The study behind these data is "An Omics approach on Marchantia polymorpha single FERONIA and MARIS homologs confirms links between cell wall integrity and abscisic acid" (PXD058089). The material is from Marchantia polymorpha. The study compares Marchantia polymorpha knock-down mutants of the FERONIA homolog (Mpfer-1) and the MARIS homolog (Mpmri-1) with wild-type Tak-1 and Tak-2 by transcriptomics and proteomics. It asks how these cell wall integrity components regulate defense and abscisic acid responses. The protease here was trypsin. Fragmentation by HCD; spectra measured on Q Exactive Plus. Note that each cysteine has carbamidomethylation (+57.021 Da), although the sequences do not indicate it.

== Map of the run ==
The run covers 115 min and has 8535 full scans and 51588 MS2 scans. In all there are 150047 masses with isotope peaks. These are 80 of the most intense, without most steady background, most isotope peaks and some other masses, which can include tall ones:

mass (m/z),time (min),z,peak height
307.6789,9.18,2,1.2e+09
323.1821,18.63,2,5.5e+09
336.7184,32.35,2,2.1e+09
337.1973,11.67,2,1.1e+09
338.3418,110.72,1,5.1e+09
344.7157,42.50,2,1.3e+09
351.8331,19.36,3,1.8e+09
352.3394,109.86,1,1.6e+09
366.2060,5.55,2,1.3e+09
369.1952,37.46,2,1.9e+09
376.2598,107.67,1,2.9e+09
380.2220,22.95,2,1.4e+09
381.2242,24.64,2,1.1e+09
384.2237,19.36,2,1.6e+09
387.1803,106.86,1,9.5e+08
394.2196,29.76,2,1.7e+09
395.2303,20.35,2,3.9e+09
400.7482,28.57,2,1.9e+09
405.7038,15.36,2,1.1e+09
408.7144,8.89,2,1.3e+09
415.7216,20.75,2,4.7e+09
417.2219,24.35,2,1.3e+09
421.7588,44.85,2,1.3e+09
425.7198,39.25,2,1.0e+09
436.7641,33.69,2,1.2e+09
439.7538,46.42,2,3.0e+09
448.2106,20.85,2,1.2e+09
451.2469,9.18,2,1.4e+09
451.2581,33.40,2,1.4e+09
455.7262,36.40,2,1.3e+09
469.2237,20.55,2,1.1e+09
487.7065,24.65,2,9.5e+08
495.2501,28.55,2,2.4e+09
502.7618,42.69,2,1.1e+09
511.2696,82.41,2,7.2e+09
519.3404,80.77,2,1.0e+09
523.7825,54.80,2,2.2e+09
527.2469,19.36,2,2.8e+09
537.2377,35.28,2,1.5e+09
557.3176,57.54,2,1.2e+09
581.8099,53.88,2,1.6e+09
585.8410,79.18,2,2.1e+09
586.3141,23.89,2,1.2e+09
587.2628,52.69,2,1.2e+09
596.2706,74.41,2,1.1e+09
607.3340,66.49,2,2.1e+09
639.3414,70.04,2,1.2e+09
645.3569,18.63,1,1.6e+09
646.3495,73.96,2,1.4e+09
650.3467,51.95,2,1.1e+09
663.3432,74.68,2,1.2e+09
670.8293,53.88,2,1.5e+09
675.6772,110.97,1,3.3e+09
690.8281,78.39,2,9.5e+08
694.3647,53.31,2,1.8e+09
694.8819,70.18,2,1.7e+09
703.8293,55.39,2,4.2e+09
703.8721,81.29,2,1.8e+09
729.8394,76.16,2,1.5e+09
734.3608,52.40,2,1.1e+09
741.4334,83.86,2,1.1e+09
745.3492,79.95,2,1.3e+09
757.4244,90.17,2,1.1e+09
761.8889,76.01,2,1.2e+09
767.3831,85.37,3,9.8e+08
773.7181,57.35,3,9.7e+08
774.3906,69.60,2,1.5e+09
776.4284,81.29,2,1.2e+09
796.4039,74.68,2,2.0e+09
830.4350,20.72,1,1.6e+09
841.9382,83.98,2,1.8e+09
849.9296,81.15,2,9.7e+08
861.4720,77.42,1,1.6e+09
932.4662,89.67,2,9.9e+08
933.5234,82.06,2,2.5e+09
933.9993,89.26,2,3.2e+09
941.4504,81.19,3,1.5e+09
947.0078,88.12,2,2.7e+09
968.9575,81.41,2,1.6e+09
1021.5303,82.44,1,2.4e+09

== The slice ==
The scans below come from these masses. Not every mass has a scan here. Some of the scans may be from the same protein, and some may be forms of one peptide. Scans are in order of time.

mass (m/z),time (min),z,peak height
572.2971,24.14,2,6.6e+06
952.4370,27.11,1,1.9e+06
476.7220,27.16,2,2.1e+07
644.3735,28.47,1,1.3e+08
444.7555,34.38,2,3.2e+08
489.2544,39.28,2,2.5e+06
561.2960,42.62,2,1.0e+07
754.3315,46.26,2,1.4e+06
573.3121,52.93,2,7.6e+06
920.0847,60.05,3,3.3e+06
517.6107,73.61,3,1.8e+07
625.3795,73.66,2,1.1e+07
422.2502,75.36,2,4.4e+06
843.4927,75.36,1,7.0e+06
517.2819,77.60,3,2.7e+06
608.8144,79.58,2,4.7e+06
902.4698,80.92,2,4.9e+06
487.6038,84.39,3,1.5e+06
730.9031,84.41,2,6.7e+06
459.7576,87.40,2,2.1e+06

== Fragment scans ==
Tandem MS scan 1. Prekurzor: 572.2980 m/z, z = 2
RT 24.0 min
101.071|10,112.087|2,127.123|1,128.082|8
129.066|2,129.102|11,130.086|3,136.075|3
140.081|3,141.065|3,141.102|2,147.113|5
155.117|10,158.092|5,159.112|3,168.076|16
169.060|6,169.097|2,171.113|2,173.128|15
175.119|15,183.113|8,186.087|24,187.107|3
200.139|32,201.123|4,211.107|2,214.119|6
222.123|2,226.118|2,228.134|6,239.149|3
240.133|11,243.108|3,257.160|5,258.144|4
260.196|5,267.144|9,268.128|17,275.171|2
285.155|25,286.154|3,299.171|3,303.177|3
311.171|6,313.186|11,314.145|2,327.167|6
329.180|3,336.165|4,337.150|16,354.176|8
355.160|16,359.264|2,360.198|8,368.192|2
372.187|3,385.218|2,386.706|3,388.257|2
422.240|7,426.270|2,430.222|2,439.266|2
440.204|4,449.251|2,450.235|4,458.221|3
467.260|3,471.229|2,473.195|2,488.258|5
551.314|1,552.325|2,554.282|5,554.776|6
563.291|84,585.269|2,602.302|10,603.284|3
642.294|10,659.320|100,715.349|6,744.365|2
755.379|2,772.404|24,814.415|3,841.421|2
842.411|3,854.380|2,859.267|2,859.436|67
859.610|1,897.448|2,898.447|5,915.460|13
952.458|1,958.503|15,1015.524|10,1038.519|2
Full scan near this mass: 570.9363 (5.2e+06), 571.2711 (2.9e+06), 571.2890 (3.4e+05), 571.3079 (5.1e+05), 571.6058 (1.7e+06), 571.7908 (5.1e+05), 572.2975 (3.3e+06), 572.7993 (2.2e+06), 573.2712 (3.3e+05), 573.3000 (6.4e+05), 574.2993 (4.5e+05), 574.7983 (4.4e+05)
Suggested sequence: QGVSIGNQGQR - confident
Peak identities: 659.320 = y6, 563.291 = prec-H2O²⁺, 859.436 = y8, 285.155 = b3, 772.404 = y7, 186.087 = b2, 268.128 = b3-NH3, 168.076 = b2-H2O, 355.160 = b4-NH3, 958.503 = y9, 175.119 = y1, 173.128 = int(SI-CO), 240.133 = int(SIG-H2O), 101.071 = a1, 642.294 = y6-NH3, 1015.524 = y10, 602.302 = y5, 267.144 = b3-H2O, 183.113 = int(SI-H2O), 354.176 = b4-H2O, 360.198 = y3, 169.060 = b2-NH3, 488.258 = y4, 158.092 = a2, 257.160 = a3, 201.123 = int(SI), 258.144 = int(SIG), 842.411 = y8-NH3, 467.260 = b5-H2O, 372.187 = b4, 303.177 = y2, 187.107 = int(VS), 159.112 = int(VS-CO), 386.706 = y7²⁺, 286.154 = y2-NH3, 243.108 = int(NQ), 471.229 = y4-NH3, 169.097 = int(VS-H2O), 755.379 = y7-NH3, 171.113 = int(IG), 314.145 = int(QGQ), 585.269 = y5-NH3, 112.087 = immonium R-NH3, 841.421 = b9, 430.222 = y8²⁺

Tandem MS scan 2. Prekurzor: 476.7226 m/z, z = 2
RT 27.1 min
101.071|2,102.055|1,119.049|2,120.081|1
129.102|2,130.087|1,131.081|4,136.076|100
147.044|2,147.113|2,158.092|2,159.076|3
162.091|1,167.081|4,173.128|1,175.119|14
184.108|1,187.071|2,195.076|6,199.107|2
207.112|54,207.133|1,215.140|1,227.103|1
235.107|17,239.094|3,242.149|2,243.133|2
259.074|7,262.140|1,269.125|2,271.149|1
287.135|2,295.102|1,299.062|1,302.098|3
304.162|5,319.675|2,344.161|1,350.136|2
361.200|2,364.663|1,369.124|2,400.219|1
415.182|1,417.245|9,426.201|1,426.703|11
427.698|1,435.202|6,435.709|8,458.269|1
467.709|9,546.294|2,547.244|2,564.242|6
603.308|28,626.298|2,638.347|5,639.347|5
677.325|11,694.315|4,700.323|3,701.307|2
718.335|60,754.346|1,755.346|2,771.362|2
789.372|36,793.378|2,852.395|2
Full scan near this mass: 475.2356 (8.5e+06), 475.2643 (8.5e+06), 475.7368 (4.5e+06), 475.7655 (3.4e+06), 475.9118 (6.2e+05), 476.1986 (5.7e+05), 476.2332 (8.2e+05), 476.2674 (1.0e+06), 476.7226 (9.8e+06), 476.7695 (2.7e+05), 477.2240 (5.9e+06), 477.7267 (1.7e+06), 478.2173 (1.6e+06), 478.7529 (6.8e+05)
Suggested sequence: YADGELER - confident
Peak identities: 136.076 = immonium Y, 718.335 = y6, 207.112 = a2, 789.372 = y7, 603.308 = y5, 235.107 = b2, 175.119 = y1, 417.245 = y3, 304.162 = y2, 159.076 = int(AD-CO), 700.323 = y6-H2O, 302.098 = int(DGE), 187.071 = int(AD), 771.362 = y7-H2O, 287.135 = y2-NH3, 701.307 = y6-NH3, 243.133 = int(EL), 350.136 = b3, 158.092 = y1-NH3, 102.055 = immonium E, 400.219 = y3-NH3, 415.182 = int(DGEL), 215.140 = int(EL-CO)

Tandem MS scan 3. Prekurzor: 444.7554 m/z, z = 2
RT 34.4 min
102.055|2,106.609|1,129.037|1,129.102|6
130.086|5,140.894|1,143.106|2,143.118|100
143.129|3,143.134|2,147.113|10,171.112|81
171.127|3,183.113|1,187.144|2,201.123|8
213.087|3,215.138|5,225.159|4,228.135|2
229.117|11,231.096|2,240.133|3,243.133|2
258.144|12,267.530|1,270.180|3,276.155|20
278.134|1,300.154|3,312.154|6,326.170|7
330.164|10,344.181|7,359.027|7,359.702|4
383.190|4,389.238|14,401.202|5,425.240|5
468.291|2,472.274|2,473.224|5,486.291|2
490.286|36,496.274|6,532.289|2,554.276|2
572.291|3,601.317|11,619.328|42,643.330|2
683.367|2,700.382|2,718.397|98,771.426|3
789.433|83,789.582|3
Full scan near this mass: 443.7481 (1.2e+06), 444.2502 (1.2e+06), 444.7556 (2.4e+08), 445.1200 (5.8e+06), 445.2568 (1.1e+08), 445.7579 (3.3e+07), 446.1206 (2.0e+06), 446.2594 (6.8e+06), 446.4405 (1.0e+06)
Suggested sequence: none found

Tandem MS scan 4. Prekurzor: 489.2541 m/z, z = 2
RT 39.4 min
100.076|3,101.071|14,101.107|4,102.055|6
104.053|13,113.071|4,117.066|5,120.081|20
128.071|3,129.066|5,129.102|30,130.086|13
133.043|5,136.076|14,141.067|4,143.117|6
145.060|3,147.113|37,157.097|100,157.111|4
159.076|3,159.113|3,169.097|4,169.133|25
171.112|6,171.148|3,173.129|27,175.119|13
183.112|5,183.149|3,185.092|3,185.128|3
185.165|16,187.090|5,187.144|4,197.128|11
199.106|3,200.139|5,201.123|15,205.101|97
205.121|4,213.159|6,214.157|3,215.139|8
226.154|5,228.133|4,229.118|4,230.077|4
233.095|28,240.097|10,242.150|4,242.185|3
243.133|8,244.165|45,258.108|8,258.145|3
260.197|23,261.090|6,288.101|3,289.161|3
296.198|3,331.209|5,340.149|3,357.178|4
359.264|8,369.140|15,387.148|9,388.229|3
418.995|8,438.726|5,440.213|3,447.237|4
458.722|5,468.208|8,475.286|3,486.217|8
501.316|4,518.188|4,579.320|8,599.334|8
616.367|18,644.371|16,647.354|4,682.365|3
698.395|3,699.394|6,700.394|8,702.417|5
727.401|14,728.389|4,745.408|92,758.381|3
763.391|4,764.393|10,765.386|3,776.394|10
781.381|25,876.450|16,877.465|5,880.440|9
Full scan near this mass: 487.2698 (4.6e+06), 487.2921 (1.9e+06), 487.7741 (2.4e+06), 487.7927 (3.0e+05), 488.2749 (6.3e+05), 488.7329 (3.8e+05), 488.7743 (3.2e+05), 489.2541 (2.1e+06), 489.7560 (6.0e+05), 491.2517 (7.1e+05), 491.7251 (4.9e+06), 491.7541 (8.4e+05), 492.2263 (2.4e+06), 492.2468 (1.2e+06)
Suggested sequence: TMEQEVLK - confident
Peak identities: 205.101 = a2, 745.408 = y6, 147.113 = y1, 129.102 = y1-H2O, 233.095 = b2, 260.197 = y2, 616.367 = y5, 876.450 = y7, 369.140 = int(EQE-H2O), 727.401 = y6-H2O, 101.071 = immonium Q, 104.053 = immonium M, 130.086 = y1-NH3, 387.148 = int(EQE), 486.217 = int(EQEV), 599.334 = y5-NH3, 359.264 = y3, 102.055 = immonium E, 438.726 = y7²⁺, 518.188 = int(MEQE), 728.389 = y6-NH3, 101.107 = immonium K, 357.178 = int(QEV), 242.185 = y2-H2O

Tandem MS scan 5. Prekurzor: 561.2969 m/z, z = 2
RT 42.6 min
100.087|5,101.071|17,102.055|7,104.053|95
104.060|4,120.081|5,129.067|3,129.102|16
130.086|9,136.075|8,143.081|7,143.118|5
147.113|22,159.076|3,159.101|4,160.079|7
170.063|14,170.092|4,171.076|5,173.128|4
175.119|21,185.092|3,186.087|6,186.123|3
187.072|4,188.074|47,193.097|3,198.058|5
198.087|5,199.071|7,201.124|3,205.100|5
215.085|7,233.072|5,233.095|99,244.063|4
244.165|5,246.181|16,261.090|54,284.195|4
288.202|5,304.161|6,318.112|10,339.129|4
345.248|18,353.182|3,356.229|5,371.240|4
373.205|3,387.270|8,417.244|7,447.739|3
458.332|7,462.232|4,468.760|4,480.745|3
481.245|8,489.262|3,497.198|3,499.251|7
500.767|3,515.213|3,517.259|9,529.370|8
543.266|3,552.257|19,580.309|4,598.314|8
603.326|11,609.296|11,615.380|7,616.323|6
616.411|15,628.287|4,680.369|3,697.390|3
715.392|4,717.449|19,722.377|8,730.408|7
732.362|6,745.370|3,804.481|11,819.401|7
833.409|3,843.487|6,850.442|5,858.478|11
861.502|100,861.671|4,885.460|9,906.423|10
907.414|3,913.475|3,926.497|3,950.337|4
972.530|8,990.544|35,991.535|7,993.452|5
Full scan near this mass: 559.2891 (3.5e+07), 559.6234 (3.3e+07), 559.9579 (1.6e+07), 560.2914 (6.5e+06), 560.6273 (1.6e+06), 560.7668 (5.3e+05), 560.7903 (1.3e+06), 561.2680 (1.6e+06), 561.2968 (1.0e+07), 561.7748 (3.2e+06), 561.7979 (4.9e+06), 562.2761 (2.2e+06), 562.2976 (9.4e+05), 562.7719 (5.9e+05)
Suggested sequence: MEGSTSALVVK - confident
Peak identities: 861.502 = y9, 233.095 = a2, 104.053 = immonium M, 261.090 = b2, 990.544 = y10, 147.113 = y1, 717.449 = y7, 345.248 = y3, 246.181 = y2, 129.102 = y1-H2O, 804.481 = y8, 318.112 = b3, 130.086 = y1-NH3, 972.530 = y10-H2O, 529.370 = y5, 102.055 = immonium E, 458.332 = y4, 843.487 = y9-H2O, 187.072 = int(EG), 284.195 = int(ALV), 159.076 = int(SA), 373.205 = int(TSAL)

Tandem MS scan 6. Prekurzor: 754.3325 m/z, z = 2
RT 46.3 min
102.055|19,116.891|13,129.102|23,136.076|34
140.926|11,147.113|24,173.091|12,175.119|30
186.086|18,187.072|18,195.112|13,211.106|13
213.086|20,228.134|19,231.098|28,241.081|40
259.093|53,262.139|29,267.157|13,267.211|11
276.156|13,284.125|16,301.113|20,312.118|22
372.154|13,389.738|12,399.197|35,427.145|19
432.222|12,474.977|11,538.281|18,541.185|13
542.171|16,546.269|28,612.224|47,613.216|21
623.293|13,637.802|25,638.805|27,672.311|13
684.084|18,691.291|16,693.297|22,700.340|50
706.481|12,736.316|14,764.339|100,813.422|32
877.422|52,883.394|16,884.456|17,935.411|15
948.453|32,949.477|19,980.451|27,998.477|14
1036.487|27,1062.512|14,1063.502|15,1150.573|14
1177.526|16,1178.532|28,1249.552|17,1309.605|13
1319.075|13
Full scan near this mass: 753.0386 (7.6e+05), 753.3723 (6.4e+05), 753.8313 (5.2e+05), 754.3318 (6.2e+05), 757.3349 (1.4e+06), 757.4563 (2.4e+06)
Suggested sequence: EEADNAIAM[Oxidation]FHDK at M+1 - confident
Peak identities: 764.339 = y6, 259.093 = b2, 877.422 = y7, 700.340 = y6-CH4SO, 612.224 = b6-H2O, 241.081 = b2-H2O, 399.197 = y3, 948.453 = y8, 813.422 = y7-CH4SO, 262.139 = y2, 231.098 = a2, 1178.532 = y10+i, 546.269 = y4, 147.113 = y1, 129.102 = y1-H2O, 693.297 = y5, 312.118 = b3-H2O, 613.216 = b6-NH3, 301.113 = int(ADN), 427.145 = b4-H2O, 102.055 = a1, 186.086 = int(NA), 187.072 = int(AD), 884.456 = y8-CH4SO, 542.171 = b5-NH3, 1177.526 = y10, 1062.512 = y9, 372.154 = int(ADNA), 541.185 = b5-H2O

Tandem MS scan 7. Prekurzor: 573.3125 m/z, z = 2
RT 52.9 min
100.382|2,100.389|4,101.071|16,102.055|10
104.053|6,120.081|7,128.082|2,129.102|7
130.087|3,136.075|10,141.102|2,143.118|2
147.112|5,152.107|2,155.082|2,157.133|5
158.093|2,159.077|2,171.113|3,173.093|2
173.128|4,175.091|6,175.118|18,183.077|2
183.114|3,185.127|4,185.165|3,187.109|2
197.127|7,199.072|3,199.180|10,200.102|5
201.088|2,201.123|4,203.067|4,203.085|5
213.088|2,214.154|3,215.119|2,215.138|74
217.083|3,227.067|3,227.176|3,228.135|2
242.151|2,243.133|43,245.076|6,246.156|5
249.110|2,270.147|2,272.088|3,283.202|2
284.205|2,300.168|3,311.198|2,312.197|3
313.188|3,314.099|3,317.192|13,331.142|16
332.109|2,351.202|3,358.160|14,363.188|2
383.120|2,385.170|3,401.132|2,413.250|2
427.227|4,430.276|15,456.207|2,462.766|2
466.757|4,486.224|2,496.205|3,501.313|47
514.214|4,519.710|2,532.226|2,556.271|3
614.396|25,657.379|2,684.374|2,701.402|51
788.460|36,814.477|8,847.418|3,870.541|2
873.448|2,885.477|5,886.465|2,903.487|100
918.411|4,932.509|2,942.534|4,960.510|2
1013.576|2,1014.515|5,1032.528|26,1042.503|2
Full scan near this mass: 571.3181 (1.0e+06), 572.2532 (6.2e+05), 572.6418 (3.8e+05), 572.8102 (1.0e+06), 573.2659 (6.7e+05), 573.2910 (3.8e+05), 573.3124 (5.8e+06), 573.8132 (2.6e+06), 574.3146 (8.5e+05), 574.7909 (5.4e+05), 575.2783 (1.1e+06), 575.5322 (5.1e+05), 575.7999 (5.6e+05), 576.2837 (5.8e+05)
Suggested sequence: LEDSSIALAAR - confident
Peak identities: 903.487 = y9, 215.138 = a2, 501.313 = y5, 243.133 = b2, 788.460 = y8, 1032.528 = y10, 614.396 = y6, 175.118 = y1, 430.276 = y4, 358.160 = b3, 317.192 = y3, 102.055 = immonium E, 245.076 = int(ED), 246.156 = y2, 1014.515 = y10-H2O, 885.477 = y9-H2O, 157.133 = int(IA-CO), 201.123 = int(SI), 185.127 = int(IA), 203.067 = int(DS), 173.128 = int(SI-CO), 514.214 = b5-H2O, 314.099 = int(EDS-H2O), 300.168 = y3-NH3, 217.083 = int(ED-CO), 227.067 = int(ED-H2O), 183.114 = int(SI-H2O), 158.093 = y1-NH3, 532.226 = b5, 332.109 = int(EDS), 886.465 = y9-NH3, 413.250 = y4-NH3

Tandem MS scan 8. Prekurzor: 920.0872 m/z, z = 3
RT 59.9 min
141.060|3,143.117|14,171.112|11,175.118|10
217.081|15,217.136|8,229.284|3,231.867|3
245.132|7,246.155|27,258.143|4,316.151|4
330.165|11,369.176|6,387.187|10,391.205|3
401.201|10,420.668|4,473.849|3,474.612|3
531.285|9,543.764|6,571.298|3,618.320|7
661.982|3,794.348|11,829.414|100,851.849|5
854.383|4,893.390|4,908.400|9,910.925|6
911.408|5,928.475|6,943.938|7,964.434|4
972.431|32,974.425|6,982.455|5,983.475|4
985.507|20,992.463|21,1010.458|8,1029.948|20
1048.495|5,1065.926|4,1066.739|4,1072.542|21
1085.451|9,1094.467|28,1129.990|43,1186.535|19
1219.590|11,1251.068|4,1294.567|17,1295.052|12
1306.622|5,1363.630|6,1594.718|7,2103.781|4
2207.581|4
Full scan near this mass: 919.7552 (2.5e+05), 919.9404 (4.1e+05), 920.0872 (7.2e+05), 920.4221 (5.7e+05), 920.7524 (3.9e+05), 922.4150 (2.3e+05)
Suggested sequence: no reliable match

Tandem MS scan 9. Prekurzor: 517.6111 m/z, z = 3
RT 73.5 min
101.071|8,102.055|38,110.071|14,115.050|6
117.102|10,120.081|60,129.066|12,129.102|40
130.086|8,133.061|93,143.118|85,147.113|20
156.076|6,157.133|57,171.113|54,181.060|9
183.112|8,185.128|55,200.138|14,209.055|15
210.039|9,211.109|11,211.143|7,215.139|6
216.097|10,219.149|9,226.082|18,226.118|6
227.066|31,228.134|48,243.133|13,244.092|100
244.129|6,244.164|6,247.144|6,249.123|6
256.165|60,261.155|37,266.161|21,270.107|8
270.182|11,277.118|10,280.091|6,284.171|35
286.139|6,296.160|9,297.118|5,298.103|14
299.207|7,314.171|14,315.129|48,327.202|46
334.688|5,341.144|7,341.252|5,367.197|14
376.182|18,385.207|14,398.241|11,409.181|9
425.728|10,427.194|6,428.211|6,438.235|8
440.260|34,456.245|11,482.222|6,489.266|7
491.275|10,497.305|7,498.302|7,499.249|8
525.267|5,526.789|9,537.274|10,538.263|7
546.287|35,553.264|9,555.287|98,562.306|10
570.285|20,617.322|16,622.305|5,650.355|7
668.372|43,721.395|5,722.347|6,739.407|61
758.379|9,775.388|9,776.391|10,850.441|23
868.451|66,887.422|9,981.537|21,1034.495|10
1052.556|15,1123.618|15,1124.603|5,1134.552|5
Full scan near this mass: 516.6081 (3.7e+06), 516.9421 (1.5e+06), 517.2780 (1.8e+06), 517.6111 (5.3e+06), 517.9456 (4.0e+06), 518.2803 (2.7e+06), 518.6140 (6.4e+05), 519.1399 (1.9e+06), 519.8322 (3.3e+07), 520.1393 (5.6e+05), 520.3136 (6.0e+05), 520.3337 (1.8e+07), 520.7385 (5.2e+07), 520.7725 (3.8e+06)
Suggested sequence: DQAIAAIEALN[Deamidated]GVHK - confident
Peak identities: 244.092 = b2, 555.287 = y5, 868.451 = y8, 739.407 = y7, 256.165 = int(AIA), 315.129 = b3, 327.202 = int(AIAA), 668.372 = y6, 129.102 = y1-H2O, 102.055 = immonium E, 284.171 = y2, 440.260 = y4, 227.066 = b2-NH3, 850.441 = y8-H2O, 981.537 = y9, 266.161 = y2-H2O, 570.285 = b6, 147.113 = y1, 226.082 = b2-H2O, 1123.618 = y11, 314.171 = int(AIE), 385.207 = int(AAIE), 110.071 = immonium H, 298.103 = b3-NH3, 425.728 = y8-H2O²⁺, 491.275 = y9²⁺, 562.306 = y11²⁺, 216.097 = a2, 296.160 = int(AIE-H2O), 553.264 = b6-NH3, 409.181 = int(N[Deamidated]GVH), 526.789 = y10²⁺, 130.086 = y1-NH3, 101.071 = immonium Q, 499.249 = b5, 538.263 = y5-NH3, 428.211 = b4, 286.139 = int(LN[Deamidated]G), 482.222 = b5-NH3, 334.688 = y6²⁺, 297.118 = b3-H2O

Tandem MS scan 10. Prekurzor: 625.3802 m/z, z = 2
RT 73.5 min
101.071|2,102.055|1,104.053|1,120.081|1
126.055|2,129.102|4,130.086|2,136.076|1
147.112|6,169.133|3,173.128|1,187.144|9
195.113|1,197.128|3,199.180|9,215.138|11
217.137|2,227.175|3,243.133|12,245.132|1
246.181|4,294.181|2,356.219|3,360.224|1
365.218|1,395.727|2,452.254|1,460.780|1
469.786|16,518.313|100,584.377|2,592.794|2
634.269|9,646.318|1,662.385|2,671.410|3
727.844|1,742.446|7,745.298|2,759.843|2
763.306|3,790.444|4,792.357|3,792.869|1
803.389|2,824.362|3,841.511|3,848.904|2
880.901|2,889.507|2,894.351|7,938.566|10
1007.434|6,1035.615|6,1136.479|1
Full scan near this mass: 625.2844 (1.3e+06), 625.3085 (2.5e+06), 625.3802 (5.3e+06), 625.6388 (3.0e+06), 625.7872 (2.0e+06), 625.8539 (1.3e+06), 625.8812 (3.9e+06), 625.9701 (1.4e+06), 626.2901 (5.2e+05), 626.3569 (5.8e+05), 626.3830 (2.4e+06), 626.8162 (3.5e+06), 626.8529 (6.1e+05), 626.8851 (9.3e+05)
Suggested sequence: TLPPVASPLQVK - confident
Peak identities: 518.313 = y10²⁺, 469.786 = y9²⁺, 215.138 = b2, 938.566 = y9, 187.144 = a2, 742.446 = y7, 147.112 = y1, 1035.615 = y10, 246.181 = y2, 129.102 = y1-H2O, 841.511 = y8, 197.128 = b2-H2O, 671.410 = y6, 130.086 = y1-NH3, 584.377 = y5, 101.071 = immonium Q, 294.181 = b3-H2O, 365.218 = int(PPVA), 195.113 = int(PP), 460.780 = y9-H2O²⁺

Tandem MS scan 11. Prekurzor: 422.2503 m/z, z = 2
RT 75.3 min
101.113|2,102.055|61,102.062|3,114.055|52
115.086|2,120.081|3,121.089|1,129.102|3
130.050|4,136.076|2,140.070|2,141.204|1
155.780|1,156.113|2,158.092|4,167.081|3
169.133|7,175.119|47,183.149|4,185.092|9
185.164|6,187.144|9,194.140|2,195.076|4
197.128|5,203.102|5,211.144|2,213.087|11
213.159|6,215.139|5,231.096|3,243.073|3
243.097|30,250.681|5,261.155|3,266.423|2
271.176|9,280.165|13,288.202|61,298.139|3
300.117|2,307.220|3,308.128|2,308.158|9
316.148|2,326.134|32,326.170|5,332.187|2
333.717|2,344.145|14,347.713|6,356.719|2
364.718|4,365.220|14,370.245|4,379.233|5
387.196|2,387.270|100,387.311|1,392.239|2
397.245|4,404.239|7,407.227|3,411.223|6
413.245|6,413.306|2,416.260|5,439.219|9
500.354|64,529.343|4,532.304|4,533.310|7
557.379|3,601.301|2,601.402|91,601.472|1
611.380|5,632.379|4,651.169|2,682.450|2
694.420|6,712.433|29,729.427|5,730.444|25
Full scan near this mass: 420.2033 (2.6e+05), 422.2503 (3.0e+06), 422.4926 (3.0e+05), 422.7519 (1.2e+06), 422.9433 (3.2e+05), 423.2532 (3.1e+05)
Suggested sequence: [Acetyl]-AETLVLR - confident
Peak identities: 387.270 = y3, 601.402 = y5, 500.354 = y4, 102.055 = immonium E, 288.202 = y2, 114.055 = b1, 175.119 = y1, 326.134 = b3-H2O, 243.097 = b2, 712.433 = y6-H2O, 730.444 = y6, 344.145 = b3, 213.087 = int(ET-H2O), 439.219 = b4-H2O, 187.144 = int(TL-CO), 271.176 = y2-NH3, 185.164 = int(LV-CO), 413.245 = prec-H2O²⁺, 213.159 = int(LV), 197.128 = int(TL-H2O), 215.139 = int(TL), 203.102 = int(ET-CO), 250.681 = y4²⁺, 158.092 = y1-NH3, 370.245 = y3-NH3, 231.096 = int(ET), 356.719 = y6-H2O²⁺, 316.148 = a3

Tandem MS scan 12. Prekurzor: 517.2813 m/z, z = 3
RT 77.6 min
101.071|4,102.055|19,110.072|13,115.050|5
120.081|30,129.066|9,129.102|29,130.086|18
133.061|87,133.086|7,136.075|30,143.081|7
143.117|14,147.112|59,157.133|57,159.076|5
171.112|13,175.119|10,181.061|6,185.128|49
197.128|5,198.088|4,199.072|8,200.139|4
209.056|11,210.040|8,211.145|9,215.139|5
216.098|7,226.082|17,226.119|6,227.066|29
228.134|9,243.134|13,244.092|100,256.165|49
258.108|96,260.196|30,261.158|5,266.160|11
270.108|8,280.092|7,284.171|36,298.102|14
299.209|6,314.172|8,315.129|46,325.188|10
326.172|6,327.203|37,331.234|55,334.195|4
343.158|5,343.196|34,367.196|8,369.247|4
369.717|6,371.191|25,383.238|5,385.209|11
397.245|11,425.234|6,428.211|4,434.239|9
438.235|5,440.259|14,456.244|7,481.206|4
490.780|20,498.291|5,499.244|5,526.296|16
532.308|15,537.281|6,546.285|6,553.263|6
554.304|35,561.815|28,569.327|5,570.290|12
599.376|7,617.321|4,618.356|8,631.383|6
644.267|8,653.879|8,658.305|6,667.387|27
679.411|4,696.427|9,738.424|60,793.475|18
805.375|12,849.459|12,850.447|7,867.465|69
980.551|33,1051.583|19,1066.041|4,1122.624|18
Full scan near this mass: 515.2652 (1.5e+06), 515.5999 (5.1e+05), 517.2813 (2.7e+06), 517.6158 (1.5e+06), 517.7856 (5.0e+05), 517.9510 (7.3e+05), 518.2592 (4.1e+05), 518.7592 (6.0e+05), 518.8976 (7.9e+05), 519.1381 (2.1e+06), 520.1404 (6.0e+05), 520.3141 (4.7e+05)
Compared with scan 9, the neutral mass is about 0.99 Da lighter. The peaks in common include scan 9's b2, b3, b4, b5, b6, y1, y2 and y4. Moved by the same mass, divided by the ion's charge: that scan's y5 to 554.304, y6 to 667.387, y6²⁺ to 334.195, y7 to 738.424, y8 to 867.465.
Suggested sequence: DQAIAAIEALNGVHK - confident
Peak identities: 244.092 = b2, 867.465 = y8, 738.424 = y7, 147.112 = y1, 157.133 = int(AI-CO), 185.128 = int(AI), 256.165 = int(AIA), 315.129 = b3, 327.203 = int(AIAA), 284.171 = y2, 554.304 = y5, 980.551 = y9, 129.102 = y1-H2O, 227.066 = b2-NH3, 561.815 = y11²⁺, 667.387 = y6, 490.780 = y9²⁺, 102.055 = immonium E, 1051.583 = y10, 130.086 = y1-NH3, 1122.624 = y11, 226.082 = b2-H2O, 526.296 = y10²⁺, 298.102 = b3-NH3, 440.259 = y4, 243.134 = int(IE), 110.072 = immonium H, 570.290 = b6, 849.459 = y8-H2O, 266.160 = y2-H2O, 385.209 = int(AAIE), 228.134 = int(LN), 434.239 = y8²⁺, 653.879 = y13²⁺, 314.172 = int(AIE), 618.356 = y12²⁺, 216.098 = a2, 850.447 = y8-NH3, 143.081 = int(AA), 425.234 = y8-H2O²⁺, 553.263 = b6-NH3, 537.281 = y5-NH3, 369.717 = y7²⁺, 499.244 = b5, 215.139 = int(IE-CO), 383.238 = y3, 428.211 = b4, 334.195 = y6²⁺, 101.071 = immonium Q, 200.139 = int(LN-CO), 369.247 = int(IAAI)

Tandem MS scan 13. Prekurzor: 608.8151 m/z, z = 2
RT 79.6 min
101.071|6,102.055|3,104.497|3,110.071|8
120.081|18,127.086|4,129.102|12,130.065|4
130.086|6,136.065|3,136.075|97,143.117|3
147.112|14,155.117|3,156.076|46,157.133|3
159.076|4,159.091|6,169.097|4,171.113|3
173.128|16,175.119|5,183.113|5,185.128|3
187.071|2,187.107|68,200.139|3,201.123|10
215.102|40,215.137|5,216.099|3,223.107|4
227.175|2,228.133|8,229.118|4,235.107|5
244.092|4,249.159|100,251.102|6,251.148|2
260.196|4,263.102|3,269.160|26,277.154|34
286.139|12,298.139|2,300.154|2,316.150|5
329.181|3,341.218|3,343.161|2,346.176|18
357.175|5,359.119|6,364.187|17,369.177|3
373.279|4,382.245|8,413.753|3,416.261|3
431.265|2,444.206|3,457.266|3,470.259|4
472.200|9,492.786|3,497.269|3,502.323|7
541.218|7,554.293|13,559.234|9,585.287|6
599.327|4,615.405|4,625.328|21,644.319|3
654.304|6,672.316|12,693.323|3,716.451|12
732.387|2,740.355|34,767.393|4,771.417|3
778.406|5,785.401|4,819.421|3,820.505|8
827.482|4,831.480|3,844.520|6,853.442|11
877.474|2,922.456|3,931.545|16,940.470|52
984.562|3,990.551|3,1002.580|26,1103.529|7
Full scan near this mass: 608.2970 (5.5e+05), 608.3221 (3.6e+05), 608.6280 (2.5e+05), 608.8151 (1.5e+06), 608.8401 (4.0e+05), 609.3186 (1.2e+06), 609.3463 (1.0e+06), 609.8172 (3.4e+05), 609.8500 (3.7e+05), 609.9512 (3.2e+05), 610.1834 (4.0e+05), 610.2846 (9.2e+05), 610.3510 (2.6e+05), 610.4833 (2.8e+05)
Suggested sequence: LYSLDAGDIIH - confident
Peak identities: 249.159 = a2, 136.075 = immonium Y, 940.470 = y9, 156.076 = y1, 740.355 = y7, 277.154 = b2, 269.160 = y2, 625.328 = y6, 346.176 = b3-H2O, 364.187 = b3, 173.128 = int(SL-CO), 554.293 = y5, 286.139 = int(GDI), 853.442 = y8, 201.123 = int(SL), 110.071 = immonium H, 382.245 = y3, 1103.529 = y10, 359.119 = int(DAGD), 251.102 = int(YS), 357.175 = int(LDAG), 316.150 = int(SLD), 183.113 = int(SL-H2O), 159.076 = int(DA-CO), 229.118 = int(LD), 223.107 = int(YS-CO), 244.092 = int(DAG), 922.456 = y9-H2O, 497.269 = y4, 298.139 = int(SLD-H2O), 300.154 = int(LDA), 227.175 = int(II), 187.071 = int(DA), 251.148 = y2-H2O

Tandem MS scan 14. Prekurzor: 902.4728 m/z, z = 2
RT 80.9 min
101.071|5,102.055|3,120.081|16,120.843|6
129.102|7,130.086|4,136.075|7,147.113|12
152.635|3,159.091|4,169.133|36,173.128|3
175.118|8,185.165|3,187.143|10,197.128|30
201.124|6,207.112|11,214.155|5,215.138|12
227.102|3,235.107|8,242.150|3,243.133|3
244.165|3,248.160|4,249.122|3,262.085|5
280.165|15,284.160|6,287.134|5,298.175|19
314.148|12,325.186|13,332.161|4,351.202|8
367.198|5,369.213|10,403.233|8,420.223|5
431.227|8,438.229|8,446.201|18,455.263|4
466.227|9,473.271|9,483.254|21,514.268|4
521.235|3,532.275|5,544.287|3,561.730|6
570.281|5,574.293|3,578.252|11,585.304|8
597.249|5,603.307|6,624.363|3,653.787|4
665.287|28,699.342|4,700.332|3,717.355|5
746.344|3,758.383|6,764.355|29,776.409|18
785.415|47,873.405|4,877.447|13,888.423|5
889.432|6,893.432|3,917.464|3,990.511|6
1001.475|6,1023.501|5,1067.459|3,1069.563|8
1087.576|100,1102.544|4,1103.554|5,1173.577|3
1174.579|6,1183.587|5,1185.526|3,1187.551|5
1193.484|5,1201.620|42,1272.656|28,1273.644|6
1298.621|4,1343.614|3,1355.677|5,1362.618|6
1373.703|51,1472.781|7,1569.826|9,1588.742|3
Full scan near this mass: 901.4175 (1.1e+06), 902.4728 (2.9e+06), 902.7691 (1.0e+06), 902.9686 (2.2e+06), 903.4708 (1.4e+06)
Suggested sequence: FSPVTANPLIVSGGW[Oxidation]DK - tentative
Peak identities: 1087.576 = y10, 1373.703 = y13, 785.415 = y15²⁺, 1201.620 = y11, 169.133 = int(PV-CO), 197.128 = int(PV), 764.355 = y7, 1272.656 = y12, 665.287 = y6, 483.254 = int(PVTAN), 298.175 = int(PVT), 446.201 = y3-H2O, 776.409 = y15-H2O²⁺, 120.081 = immonium F, 280.165 = int(PVT-H2O), 325.186 = int(NPL), 877.447 = y8, 314.148 = b3-H2O, 147.113 = y1, 207.112 = a2, 578.252 = y5, 369.213 = int(PVTA), 1569.826 = y15, 235.107 = b2, 403.233 = a4, 1069.563 = y10-H2O, 431.227 = b4, 585.304 = b6-H2O, 129.102 = y1-H2O, 1472.781 = y14, 603.307 = b6, 284.160 = int(SPV), 201.124 = int(VT), 287.134 = int(TAN), 717.355 = b7, 532.275 = b5, 699.342 = b7-H2O, 514.268 = b5-H2O, 332.161 = b3, 159.091 = immonium W, 130.086 = y1-NH3, 544.287 = y10²⁺, 173.128 = int(VT-CO), 700.332 = b7-NH3, 746.344 = y7-H2O, 521.235 = y4

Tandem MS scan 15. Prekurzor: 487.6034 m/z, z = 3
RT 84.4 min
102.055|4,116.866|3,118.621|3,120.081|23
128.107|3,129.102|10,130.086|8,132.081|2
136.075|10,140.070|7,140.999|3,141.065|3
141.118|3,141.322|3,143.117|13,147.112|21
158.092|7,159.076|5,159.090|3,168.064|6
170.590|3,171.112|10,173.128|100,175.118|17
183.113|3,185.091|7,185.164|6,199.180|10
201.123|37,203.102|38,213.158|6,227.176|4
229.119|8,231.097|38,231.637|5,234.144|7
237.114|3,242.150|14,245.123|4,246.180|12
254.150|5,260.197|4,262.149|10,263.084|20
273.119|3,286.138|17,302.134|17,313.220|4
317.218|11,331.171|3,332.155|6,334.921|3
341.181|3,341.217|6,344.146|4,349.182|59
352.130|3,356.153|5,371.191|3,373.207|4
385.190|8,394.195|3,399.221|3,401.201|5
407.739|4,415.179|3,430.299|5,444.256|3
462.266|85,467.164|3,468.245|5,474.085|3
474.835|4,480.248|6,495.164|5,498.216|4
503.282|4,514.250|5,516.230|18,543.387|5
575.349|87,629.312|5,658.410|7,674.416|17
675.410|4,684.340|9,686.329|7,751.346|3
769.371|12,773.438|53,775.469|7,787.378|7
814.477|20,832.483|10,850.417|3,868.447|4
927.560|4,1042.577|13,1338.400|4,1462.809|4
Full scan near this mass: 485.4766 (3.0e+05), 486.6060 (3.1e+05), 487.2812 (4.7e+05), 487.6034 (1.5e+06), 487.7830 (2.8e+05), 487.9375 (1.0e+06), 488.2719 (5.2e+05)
Suggested sequence: TEAVDIGTVLLSSR - confident
Peak identities: 173.128 = int(TV-CO), 575.349 = y5, 462.266 = y4, 349.182 = y3, 203.102 = a2, 231.097 = b2, 201.123 = int(TV), 814.477 = y8-H2O, 516.230 = b5, 175.118 = y1, 674.416 = y6, 302.134 = b3, 286.138 = int(AVD), 143.117 = int(AV-CO), 1042.577 = y10-H2O, 769.371 = b8-H2O, 199.180 = int(LL-CO), 832.483 = y8, 171.112 = int(AV), 262.149 = y2, 229.119 = int(DI), 787.378 = b8, 686.329 = b7, 775.469 = y7, 158.092 = y1-NH3, 213.158 = int(VL), 185.164 = int(VL-CO), 332.155 = y3-NH3, 401.201 = b4, 159.076 = int(GT), 231.637 = y4²⁺, 629.312 = b6, 102.055 = immonium E, 927.560 = y9-H2O, 373.207 = a4, 498.216 = b5-H2O, 245.123 = y2-NH3, 227.176 = int(LL), 407.739 = y8-H2O²⁺, 331.171 = y3-H2O, 399.221 = int(AVDI), 183.113 = int(TV-H2O), 415.179 = int(EAVD), 444.256 = y4-H2O, 141.065 = int(GT-H2O)

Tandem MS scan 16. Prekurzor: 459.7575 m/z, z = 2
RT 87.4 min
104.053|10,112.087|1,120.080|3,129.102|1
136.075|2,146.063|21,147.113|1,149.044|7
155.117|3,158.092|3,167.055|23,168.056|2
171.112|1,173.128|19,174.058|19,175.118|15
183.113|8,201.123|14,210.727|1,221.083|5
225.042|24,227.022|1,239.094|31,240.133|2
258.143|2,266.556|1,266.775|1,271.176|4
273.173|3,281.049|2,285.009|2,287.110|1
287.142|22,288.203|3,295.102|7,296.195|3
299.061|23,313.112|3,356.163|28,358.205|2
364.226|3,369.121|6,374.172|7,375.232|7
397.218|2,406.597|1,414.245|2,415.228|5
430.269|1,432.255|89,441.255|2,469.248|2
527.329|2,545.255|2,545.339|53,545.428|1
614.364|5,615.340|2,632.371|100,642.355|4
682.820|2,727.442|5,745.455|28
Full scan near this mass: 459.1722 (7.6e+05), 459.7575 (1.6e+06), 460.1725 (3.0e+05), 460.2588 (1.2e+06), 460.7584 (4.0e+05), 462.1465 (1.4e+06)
Suggested sequence: [Acetyl]-MLSIGSLR - confident
Peak identities: 632.371 = y6, 432.255 = y4, 545.339 = y5, 356.163 = b3-H2O, 745.455 = y7, 287.142 = b2, 146.063 = a1, 174.058 = b1, 173.128 = int(LS-CO), 175.118 = y1, 201.123 = int(LS), 104.053 = immonium M, 183.113 = int(LS-H2O), 375.232 = y3, 374.172 = b3, 614.364 = y6-H2O, 415.228 = y4-NH3, 727.442 = y7-H2O, 271.176 = y2-NH3, 364.226 = y7-H2O²⁺, 273.173 = y5²⁺, 288.203 = y2, 158.092 = y1-NH3, 615.340 = y6-NH3, 240.133 = int(SIG-H2O), 469.248 = b4-H2O, 527.329 = y5-H2O, 414.245 = y4-H2O, 258.143 = int(SIG), 358.205 = y3-NH3, 171.112 = int(IG), 112.087 = immonium R-NH3

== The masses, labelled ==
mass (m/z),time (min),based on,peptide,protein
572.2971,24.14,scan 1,QGVSIGNQGQR,TRAF-type domain-containing protein (A0A176VLF5)
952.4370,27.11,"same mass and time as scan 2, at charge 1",YADGELER,RRM domain-containing protein (A0A176VRX0)
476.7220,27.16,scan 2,YADGELER,RRM domain-containing protein (A0A176VRX0)
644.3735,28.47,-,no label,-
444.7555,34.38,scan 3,no label,-
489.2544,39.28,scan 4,TMEQEVLK,TRAF-type domain-containing protein (A0A176VLF5)
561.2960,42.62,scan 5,MEGSTSALVVK,RRM domain-containing protein (A0A176VRX0)
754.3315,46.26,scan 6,EEADNAIAM[Oxidation]FHDK at M+1,RRM domain-containing protein (A0A176VRX0)
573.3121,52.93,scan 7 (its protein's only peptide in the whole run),LEDSSIALAAR,WRC domain-containing protein (A0AAF6BCF5) (rests on one peptide)
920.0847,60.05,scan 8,no label,-
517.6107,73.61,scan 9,DQAIAAIEALN[Deamidated]GVHK,RRM domain-containing protein (A0A176VRX0)
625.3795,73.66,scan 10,TLPPVASPLQVK,RRM domain-containing protein (A0A176VRX0)
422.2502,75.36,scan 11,[Acetyl]-AETLVLR,Uncharacterized protein (A0A176W725)
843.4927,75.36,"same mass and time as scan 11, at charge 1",[Acetyl]-AETLVLR,Uncharacterized protein (A0A176W725)
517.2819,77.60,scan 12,DQAIAAIEALNGVHK,RRM domain-containing protein (A0A176VRX0)
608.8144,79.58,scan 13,LYSLDAGDIIH,Uncharacterized protein (A0A176W725)
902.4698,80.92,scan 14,FSPVTANPLIVSGGW[Oxidation]DK (only a guess),"Uncharacterized protein (A0A176W725), if the peptide is right"
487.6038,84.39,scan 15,TEAVDIGTVLLSSR,TRAF-type domain-containing protein (A0A176VLF5)
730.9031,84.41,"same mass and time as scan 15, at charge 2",TEAVDIGTVLLSSR,TRAF-type domain-containing protein (A0A176VLF5)
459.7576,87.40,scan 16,[Acetyl]-MLSIGSLR,TRAF-type domain-containing protein (A0A176VLF5)

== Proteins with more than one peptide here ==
- Scans 1, 4, 15 and 16: 4 peptides of TRAF-type domain-containing protein (AXG93_517s1090, A0A176VLF5). These scans cover residues 1-8, 326-336, 350-363 and 371-378 of its 418 residues.
- Scans 2, 5, 6, 9, 10 and 12: 5 peptides of RRM domain-containing protein (AXG93_961s1360, A0A176VRX0). These scans cover residues 76-88, 90-109 and 163-188 of its 450 residues.
- Scans 11 and 13: 2 peptides of Uncharacterized protein (AXG93_3096s1080, A0A176W725). These scans cover residues 2-8 and 228-238 of its 316 residues. Scan 14 may belong here too.